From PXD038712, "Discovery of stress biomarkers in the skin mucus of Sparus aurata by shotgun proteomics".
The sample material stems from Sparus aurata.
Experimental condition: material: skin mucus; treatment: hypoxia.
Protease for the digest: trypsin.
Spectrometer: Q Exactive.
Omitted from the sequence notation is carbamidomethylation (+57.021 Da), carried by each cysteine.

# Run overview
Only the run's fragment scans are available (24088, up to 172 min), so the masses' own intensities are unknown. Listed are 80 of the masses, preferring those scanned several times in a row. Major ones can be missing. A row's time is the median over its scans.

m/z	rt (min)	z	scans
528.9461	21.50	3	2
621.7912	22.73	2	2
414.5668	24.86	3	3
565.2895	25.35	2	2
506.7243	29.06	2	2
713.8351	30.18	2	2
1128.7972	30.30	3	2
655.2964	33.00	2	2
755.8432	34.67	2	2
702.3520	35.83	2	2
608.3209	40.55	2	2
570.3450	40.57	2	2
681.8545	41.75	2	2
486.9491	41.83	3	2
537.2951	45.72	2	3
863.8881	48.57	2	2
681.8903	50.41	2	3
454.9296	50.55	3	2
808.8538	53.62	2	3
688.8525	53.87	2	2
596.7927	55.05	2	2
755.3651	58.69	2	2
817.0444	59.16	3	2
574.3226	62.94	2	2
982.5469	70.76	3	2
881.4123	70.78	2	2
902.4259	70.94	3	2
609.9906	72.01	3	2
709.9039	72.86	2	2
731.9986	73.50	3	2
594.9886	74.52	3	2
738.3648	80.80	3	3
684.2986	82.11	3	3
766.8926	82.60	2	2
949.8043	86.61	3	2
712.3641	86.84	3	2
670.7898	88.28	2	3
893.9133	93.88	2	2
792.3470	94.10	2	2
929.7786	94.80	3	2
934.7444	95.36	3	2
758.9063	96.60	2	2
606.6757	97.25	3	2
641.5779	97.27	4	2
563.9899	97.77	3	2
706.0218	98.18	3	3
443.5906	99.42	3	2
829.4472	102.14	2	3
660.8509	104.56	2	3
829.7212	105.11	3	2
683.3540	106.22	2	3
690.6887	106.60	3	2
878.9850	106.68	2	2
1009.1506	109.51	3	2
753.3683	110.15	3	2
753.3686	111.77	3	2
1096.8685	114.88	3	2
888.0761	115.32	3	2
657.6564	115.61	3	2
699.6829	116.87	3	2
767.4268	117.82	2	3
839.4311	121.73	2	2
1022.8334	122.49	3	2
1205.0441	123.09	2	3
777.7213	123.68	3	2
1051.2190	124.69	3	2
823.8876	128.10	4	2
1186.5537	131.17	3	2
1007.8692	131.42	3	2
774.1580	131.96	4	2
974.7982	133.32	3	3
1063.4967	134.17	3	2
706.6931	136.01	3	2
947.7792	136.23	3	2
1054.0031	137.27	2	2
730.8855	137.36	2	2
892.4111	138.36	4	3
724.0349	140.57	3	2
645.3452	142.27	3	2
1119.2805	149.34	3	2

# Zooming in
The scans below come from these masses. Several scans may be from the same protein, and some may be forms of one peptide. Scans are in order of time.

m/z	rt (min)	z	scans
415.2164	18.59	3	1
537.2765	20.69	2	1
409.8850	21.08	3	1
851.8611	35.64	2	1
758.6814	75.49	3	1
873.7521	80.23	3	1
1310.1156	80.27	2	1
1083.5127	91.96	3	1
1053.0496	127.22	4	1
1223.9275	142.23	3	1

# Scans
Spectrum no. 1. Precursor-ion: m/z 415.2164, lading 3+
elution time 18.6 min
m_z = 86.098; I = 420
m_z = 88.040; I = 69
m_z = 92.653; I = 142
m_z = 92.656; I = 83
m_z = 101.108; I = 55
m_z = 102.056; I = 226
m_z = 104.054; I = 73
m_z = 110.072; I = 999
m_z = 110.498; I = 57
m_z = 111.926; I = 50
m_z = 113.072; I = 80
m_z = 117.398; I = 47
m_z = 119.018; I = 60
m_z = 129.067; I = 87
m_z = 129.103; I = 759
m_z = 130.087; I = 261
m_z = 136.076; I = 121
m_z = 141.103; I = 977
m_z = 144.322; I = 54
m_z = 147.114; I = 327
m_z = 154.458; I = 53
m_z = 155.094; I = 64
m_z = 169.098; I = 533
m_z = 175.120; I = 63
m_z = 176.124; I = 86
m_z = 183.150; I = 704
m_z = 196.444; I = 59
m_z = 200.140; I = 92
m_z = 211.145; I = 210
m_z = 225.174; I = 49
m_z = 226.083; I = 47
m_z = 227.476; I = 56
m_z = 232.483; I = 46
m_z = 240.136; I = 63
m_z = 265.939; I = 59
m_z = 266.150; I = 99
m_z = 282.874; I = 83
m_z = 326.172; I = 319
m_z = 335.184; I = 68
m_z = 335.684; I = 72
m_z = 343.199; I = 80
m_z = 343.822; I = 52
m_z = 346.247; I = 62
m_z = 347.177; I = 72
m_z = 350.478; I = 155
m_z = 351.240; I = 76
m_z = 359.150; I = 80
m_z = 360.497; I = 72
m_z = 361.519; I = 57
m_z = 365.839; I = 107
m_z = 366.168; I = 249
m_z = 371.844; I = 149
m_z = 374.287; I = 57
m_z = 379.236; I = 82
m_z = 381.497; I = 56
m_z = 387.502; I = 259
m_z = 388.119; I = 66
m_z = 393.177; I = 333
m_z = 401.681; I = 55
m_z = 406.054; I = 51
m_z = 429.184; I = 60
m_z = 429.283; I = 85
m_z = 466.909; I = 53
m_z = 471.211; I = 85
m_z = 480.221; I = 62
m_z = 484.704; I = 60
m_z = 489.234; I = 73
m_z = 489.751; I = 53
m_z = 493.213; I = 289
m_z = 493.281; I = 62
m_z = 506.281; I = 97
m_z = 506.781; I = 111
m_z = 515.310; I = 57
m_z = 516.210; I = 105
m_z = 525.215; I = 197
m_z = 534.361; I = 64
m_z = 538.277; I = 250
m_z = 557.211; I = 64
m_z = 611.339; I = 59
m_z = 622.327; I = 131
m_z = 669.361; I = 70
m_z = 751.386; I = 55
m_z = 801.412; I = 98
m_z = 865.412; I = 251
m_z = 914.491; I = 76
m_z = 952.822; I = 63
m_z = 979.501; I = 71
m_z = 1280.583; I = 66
Sequence: PAPIDQEM(+15.99)AKK [0.99]
Peak identities:
imm. L/I: 86.098
imm. D: 88.040
imm. K: 101.108
imm. E: 102.056
imm. M: 104.054
y1-H2O: 129.103
y1-NH3: 130.087
a2: 141.103
y1: 147.114
b2: 169.098
b3: 266.150
int PID: 326.172
y3: 346.247
int M(+15.99)AK: 347.177
a4: 351.240
b4: 379.236
y4-CH4SO: 429.283
y8²⁺: 489.751
y4: 493.281
y9-CH4SO²⁺: 506.281
y9-CH4SO²⁺ iso1: 506.781
y9²⁺: 538.277
b6: 622.327
y7-CH4SO: 801.412
y7: 865.412

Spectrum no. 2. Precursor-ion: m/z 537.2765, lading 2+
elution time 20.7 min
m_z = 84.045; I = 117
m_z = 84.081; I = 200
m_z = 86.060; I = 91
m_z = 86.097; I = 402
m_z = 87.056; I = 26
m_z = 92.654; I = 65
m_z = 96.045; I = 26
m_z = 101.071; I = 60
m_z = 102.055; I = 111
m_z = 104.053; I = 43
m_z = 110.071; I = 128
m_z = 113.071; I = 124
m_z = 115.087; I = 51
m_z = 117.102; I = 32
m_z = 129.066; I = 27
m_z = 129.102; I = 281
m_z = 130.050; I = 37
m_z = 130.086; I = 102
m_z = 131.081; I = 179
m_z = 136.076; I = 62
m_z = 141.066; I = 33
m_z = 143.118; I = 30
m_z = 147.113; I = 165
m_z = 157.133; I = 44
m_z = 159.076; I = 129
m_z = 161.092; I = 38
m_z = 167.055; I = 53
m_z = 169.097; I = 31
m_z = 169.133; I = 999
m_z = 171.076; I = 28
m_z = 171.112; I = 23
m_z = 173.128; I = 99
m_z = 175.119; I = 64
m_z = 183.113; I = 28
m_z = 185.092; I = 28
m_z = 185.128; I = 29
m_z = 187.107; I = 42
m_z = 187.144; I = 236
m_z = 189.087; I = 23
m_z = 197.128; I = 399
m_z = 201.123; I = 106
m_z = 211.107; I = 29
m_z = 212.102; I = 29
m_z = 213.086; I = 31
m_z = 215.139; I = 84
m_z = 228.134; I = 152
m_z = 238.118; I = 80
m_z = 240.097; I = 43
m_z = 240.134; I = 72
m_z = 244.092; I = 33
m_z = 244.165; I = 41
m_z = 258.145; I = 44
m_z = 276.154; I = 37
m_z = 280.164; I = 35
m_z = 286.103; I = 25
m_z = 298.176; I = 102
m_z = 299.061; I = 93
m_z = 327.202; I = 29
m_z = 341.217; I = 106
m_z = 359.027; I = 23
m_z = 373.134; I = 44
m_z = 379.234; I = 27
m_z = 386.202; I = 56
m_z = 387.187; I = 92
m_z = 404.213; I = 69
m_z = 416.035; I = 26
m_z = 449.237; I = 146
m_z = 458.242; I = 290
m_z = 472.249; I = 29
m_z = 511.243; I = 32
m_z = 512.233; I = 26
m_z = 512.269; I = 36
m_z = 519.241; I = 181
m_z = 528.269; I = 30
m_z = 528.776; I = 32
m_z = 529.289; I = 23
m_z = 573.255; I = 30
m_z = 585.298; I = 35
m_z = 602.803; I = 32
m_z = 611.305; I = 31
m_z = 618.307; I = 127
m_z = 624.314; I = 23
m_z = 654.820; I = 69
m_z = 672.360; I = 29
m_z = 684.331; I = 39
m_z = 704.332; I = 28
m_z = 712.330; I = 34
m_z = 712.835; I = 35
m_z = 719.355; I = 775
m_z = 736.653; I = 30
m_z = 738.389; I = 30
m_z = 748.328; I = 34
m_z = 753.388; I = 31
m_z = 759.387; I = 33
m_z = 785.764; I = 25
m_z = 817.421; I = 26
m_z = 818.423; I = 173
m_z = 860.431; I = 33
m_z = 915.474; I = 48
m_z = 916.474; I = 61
Sequence: GTPVTVDQEK [0.99]
Peak identities:
imm. E-H2O: 84.045
imm. K-NH3: 84.081
imm. Q: 101.071
imm. E: 102.055
y1-H2O: 129.102
y1-NH3: 130.086
a2: 131.081
b2-H2O: 141.066
y1: 147.113
b2: 159.076
a3: 228.134
b3-H2O: 238.118
y2-H2O: 258.145
y2: 276.154
int TPV-H2O: 280.164
int TPV: 298.176
int DQE: 373.134
y3-H2O: 386.202
y3-NH3: 387.187
y3: 404.213
y8-H2O²⁺: 449.237
y8²⁺: 458.242
int PVTVD: 512.269
y4: 519.241
prec-H2O²⁺: 528.269
y5: 618.307
y6: 719.355
y7: 818.423
y8: 915.474

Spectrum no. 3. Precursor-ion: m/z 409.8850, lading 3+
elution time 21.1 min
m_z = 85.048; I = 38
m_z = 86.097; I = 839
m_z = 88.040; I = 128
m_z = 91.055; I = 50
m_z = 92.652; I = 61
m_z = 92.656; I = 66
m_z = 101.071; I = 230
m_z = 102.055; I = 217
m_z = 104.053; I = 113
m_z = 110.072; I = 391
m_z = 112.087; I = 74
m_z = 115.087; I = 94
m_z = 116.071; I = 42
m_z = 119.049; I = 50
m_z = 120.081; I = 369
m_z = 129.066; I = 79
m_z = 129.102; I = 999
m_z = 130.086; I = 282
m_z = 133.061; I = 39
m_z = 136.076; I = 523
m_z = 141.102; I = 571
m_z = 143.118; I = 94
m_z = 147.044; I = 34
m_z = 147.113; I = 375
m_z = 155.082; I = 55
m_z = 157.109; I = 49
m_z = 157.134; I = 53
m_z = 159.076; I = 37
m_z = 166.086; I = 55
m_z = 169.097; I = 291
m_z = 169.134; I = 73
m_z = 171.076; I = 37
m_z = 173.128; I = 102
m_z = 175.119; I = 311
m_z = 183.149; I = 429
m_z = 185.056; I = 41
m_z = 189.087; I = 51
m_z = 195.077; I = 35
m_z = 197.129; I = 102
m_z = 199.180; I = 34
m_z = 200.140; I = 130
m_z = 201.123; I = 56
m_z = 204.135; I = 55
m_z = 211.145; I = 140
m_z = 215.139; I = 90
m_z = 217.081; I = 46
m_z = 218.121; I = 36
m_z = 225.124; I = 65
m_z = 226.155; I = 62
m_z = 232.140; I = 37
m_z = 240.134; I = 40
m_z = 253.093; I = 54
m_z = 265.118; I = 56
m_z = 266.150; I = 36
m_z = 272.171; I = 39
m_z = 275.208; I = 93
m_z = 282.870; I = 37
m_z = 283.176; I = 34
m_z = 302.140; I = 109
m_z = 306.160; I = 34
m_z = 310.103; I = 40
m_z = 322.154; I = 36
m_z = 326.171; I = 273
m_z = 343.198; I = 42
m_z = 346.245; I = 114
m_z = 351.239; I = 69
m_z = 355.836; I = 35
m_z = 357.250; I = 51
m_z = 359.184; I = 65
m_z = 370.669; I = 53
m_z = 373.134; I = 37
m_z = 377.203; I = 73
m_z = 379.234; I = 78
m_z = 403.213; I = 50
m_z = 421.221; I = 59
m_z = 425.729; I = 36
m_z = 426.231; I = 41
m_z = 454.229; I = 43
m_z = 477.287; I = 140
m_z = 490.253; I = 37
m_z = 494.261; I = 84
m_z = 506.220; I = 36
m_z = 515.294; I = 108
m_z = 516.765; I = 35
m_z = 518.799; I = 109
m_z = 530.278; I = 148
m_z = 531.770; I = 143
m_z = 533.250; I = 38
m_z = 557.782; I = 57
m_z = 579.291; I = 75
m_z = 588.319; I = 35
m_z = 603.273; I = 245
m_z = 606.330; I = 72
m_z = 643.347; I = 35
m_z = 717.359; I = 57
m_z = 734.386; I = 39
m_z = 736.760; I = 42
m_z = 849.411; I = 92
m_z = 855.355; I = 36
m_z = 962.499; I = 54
Relative to scan 1, this peptide measures about 15.99 Da lighter. Shared peaks include that scan's b2, b3, b4, y1 and y3. Shifted by that mass, divided by the ion's charge: scan 1's y4 to 477.287, y7 to 849.411, y9²⁺ to 530.278.
Sequence: PAPIDQEMAKK [0.99]
Peak identities:
imm. L/I: 86.097
imm. D: 88.040
imm. Q: 101.071
imm. E: 102.055
imm. M: 104.053
y1-H2O: 129.102
y1-NH3: 130.086
a2: 141.102
y1: 147.113
b2: 169.097
b3: 266.150
y2: 275.208
int PID: 326.171
y3: 346.245
a4: 351.239
y6-NH3²⁺: 359.184
int DQE: 373.134
b4: 379.234
int PIDQ: 454.229
y4: 477.287
b5: 494.261
y9²⁺: 530.278
y5-H2O: 588.319
y5: 606.330
y6-NH3: 717.359
y6: 734.386
y7: 849.411
y8: 962.499

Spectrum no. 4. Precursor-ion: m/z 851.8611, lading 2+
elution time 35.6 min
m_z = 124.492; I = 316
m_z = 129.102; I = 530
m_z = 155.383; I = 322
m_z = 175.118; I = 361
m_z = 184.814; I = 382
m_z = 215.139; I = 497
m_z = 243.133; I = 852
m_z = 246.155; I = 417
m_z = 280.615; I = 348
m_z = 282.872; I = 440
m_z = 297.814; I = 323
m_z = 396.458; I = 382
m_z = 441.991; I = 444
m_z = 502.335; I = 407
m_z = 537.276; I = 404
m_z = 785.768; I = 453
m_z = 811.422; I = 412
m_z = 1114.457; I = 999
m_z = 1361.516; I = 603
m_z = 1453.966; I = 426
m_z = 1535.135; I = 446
Sequence: ELVSCSNCTDYQAR [0.90]
Peak identities:
y1: 175.118
a2: 215.139
b2: 243.133
y2: 246.155
y4: 537.276
y9: 1114.457
y11: 1361.516

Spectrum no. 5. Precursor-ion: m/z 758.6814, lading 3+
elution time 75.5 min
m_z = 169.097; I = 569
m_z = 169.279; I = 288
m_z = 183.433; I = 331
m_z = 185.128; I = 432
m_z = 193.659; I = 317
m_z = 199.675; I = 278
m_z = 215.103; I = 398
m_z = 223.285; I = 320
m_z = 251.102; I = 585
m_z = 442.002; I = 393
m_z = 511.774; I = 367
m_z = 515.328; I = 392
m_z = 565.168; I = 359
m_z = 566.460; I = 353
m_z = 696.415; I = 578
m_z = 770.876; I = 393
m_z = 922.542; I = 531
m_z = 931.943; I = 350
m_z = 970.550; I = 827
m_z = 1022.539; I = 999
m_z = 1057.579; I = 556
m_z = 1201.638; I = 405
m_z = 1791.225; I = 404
Sequence: VDYNDQSSVDEPNDFRFVK [0.60]
Peak identities:
b2: 215.103
y8²⁺: 511.774
y5: 696.415
y8: 1022.539

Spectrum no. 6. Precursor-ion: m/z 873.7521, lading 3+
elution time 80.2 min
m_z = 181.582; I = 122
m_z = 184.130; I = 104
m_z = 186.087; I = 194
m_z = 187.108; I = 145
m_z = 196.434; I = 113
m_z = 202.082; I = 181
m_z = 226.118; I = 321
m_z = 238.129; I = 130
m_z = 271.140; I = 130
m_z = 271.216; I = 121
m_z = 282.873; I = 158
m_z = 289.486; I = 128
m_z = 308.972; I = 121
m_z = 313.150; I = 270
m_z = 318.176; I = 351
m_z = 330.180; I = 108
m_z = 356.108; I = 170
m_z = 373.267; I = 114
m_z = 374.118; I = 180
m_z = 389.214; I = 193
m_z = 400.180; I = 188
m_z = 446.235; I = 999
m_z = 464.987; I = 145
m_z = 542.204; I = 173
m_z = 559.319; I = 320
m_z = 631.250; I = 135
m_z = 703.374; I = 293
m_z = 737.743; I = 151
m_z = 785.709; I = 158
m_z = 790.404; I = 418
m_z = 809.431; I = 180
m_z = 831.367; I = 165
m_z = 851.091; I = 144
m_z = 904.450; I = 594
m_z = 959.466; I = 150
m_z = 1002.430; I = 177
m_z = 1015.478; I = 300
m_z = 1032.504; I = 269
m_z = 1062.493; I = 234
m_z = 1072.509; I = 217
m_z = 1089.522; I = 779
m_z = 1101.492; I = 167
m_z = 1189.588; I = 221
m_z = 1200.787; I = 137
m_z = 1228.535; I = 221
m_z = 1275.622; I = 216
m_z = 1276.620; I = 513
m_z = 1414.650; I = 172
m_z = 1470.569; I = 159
Sequence: GGLGDCASIGNVSGVSVGQNSGSIGAGNK [0.99]
Peak identities:
int GQ: 186.087
int VS: 187.108
int NS: 202.082
int GNV: 271.140
y3: 318.176
y4: 389.214
b5: 400.180
y5: 446.235
b6-H2O: 542.204
y6: 559.319
b7: 631.250
y8: 703.374
y9: 790.404
b9: 831.367
y10: 904.450
b11: 1002.430
y11-NH3: 1015.478
y11: 1032.504
y12-NH3: 1072.509
y12: 1089.522
b12: 1101.492
b14-NH3: 1228.535
y14: 1275.622

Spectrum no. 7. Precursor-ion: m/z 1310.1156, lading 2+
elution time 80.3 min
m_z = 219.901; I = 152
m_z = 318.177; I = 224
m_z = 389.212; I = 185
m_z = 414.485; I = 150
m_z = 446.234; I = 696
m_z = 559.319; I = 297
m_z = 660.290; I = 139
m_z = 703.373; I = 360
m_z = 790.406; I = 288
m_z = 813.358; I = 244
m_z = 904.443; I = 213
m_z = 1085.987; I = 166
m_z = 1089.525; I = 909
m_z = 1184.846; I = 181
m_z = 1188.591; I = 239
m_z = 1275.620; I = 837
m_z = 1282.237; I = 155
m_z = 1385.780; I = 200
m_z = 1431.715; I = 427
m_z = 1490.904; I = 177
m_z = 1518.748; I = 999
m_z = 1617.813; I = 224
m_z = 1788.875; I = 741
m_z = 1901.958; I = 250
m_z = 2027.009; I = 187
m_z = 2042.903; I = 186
The same neutral mass as scan 6, at another charge and at about the same time. Shared peaks include scan 6's y4, y5, y6, y8, y9, y10, y12 and y14.
Sequence: GGLGDCASIGNVSGVSVGQNSGSIGAGNK [0.90]
Peak identities:
y3: 318.177
y4: 389.212
y5: 446.234
y6: 559.319
y8: 703.373
y9: 790.406
b9-H2O: 813.358
y10: 904.443
y12: 1089.525
y13: 1188.591
y14: 1275.620
y16: 1431.715
y17: 1518.748
y18: 1617.813
y20: 1788.875
y21: 1901.958
b23-H2O: 2042.903

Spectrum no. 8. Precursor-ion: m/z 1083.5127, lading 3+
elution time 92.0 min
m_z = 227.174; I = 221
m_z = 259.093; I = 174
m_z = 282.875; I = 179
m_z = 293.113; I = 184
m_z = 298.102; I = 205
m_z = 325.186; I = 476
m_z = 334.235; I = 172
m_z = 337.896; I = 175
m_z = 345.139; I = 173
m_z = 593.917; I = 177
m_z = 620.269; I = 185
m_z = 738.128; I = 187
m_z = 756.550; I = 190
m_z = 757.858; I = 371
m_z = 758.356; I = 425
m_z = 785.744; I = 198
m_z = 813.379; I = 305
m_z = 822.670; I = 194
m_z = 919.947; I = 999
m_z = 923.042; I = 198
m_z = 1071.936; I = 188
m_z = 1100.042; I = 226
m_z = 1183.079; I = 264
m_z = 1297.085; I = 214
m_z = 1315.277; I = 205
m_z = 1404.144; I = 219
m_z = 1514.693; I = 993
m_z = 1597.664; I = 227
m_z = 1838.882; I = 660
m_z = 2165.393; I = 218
Sequence: LLSQEEGEYFN(+0.98)VPVQPEGEEGNEELRQK [0.35]; or LLSQ(+0.98)EEGEYFNVPVQPEGEEGNEELRQK [0.15]; or LLSQEEGEYFNVPVQPEGEEGNEELRQK isolated at M+1 [0.10]
Either deamidation, or the instrument picked a heavier isotope.
Peak identities (best match):
b2: 227.174
int EE: 259.093
int EY: 293.113
int PVQ: 325.186
int SQE: 345.139
y13²⁺: 757.858
y13²⁺ iso1: 758.356
y14-NH3²⁺: 813.379
y16²⁺: 919.947
y24²⁺: 1404.144
y13: 1514.693
y16: 1838.882

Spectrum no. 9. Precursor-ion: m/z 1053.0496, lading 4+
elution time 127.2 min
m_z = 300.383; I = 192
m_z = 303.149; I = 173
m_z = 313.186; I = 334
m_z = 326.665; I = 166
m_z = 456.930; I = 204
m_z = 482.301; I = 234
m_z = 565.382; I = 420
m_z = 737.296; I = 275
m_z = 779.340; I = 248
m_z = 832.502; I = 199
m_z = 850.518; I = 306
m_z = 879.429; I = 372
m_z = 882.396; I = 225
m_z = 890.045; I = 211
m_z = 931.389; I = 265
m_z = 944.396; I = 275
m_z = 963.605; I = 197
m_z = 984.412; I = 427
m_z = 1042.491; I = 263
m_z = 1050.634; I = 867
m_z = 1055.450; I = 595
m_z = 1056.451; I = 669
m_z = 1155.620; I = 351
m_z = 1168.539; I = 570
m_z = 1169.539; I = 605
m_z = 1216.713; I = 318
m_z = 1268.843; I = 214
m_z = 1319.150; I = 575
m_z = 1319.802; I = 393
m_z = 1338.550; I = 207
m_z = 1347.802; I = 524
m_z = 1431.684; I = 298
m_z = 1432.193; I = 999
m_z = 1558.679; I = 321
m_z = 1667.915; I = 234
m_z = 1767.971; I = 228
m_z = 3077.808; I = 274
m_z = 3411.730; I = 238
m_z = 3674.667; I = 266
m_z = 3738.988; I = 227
Sequence: IRPVVPSTLSPSIPEPSQQLDTEELAPGDRVTYFINDK [0.60]
Peak identities:
b9²⁺: 482.301
b5: 565.382
b8-H2O: 832.502
b8: 850.518
y23³⁺: 879.429
b9: 963.605
b10: 1050.634
y9: 1155.620
b12-H2O: 1216.713
a13: 1319.802
b13: 1347.802
y25²⁺: 1431.684
Probably mixed in: LQAYLEEHEDDVDVDDVLAEDTEDFTK, 3+, precursor 1051.80. Ions: b3 313.186, y8 984.412, y9 1055.450, y10 1168.539

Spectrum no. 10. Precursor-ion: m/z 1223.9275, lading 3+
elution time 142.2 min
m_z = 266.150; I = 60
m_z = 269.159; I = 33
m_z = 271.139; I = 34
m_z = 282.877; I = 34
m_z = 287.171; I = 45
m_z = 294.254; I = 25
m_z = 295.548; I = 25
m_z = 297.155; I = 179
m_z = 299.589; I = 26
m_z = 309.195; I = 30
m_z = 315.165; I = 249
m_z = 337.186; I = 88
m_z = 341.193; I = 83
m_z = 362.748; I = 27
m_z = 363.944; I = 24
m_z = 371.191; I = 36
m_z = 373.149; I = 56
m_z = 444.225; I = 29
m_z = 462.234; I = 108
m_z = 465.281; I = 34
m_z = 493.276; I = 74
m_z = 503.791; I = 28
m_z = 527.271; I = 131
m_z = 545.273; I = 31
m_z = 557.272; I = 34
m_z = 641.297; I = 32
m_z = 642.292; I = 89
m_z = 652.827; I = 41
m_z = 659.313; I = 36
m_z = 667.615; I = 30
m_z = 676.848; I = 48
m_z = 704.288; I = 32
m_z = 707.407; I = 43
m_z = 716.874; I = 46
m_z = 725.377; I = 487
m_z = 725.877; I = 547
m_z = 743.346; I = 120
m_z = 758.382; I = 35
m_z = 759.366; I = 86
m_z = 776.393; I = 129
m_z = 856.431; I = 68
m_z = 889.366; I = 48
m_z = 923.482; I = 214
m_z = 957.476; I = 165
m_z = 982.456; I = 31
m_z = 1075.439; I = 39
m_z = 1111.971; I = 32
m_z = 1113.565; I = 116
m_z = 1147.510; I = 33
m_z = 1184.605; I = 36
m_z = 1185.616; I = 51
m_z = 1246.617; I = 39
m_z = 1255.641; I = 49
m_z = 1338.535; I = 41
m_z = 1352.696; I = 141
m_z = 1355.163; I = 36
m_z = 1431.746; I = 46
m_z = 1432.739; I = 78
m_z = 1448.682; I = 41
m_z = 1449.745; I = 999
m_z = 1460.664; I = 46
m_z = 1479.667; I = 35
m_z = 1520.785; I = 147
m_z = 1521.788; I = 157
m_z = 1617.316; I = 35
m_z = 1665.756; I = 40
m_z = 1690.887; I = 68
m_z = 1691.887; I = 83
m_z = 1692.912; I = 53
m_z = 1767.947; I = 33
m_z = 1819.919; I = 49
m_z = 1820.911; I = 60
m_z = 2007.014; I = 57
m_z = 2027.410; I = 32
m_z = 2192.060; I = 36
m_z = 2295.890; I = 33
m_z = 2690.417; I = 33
Sequence: NTVFTNVGETSDGGVWWEGLAPPAAGVTLTDWHGK [0.99]
Peak identities:
int APP: 266.150
int NVG: 271.139
a3: 287.171
b3-H2O: 297.155
b3: 315.165
int APPA: 337.186
y3: 341.193
int EGLA: 371.191
int WEG: 373.149
b4-H2O: 444.225
b4: 462.234
int PPAAGV: 493.276
y4: 527.271
b5-H2O: 545.273
y5: 642.292
b6-H2O: 659.313
y13²⁺: 676.848
y14²⁺: 725.377
y14²⁺ iso1: 725.877
y6: 743.346
b7-H2O: 758.382
b7-NH3: 759.366
b7: 776.393
y7: 856.431
y8: 957.476
y10: 1113.565
y11: 1184.605
y11 iso1: 1185.616
y12: 1255.641
y13: 1352.696
y14-H2O: 1431.746
y14-H2O iso1: 1432.739
y14: 1449.745
b15-H2O: 1460.664
y15: 1520.785
y15 iso1: 1521.788
y17: 1690.887
y17 iso1: 1691.887
y18: 1819.919
y18 iso1: 1820.911

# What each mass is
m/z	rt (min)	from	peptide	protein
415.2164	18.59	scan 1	PAPIDQEM(+15.99)AKK	SARS1
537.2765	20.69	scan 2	GTPVTVDQEK	cyldl
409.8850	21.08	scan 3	PAPIDQEMAKK	SARS1
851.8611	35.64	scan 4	ELVSCSNCTDYQAR	SARS1
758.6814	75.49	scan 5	VDYNDQSSVDEPNDFRFVK (uncertain)	KYAT1, if the peptide is right
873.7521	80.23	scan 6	GGLGDCASIGNVSGVSVGQNSGSIGAGNK	Uncharacterized protein (A0A671VDG2)
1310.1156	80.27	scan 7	GGLGDCASIGNVSGVSVGQNSGSIGAGNK	Uncharacterized protein (A0A671VDG2)
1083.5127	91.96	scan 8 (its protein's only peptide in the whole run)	LLSQEEGEYFN(+0.98)VPVQPEGEEGNEELRQK (only a guess)	PRKCB, if the peptide is right (rests on one peptide)
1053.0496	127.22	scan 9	IRPVVPSTLSPSIPEPSQQLDTEELAPGDRVTYFINDK (uncertain)	cyldl, if the peptide is right
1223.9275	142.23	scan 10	NTVFTNVGETSDGGVWWEGLAPPAAGVTLTDWHGK	phosphoenolpyruvate carboxykinase (GTP) (A0A671VLK4)

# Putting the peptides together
- Scans 1, 3 and 4: 2 peptides of Serine--tRNA ligase, cytoplasmic (SARS1, A0A671UBC4). These scans cover residues 433-446 and 515-525 of its 553 residues.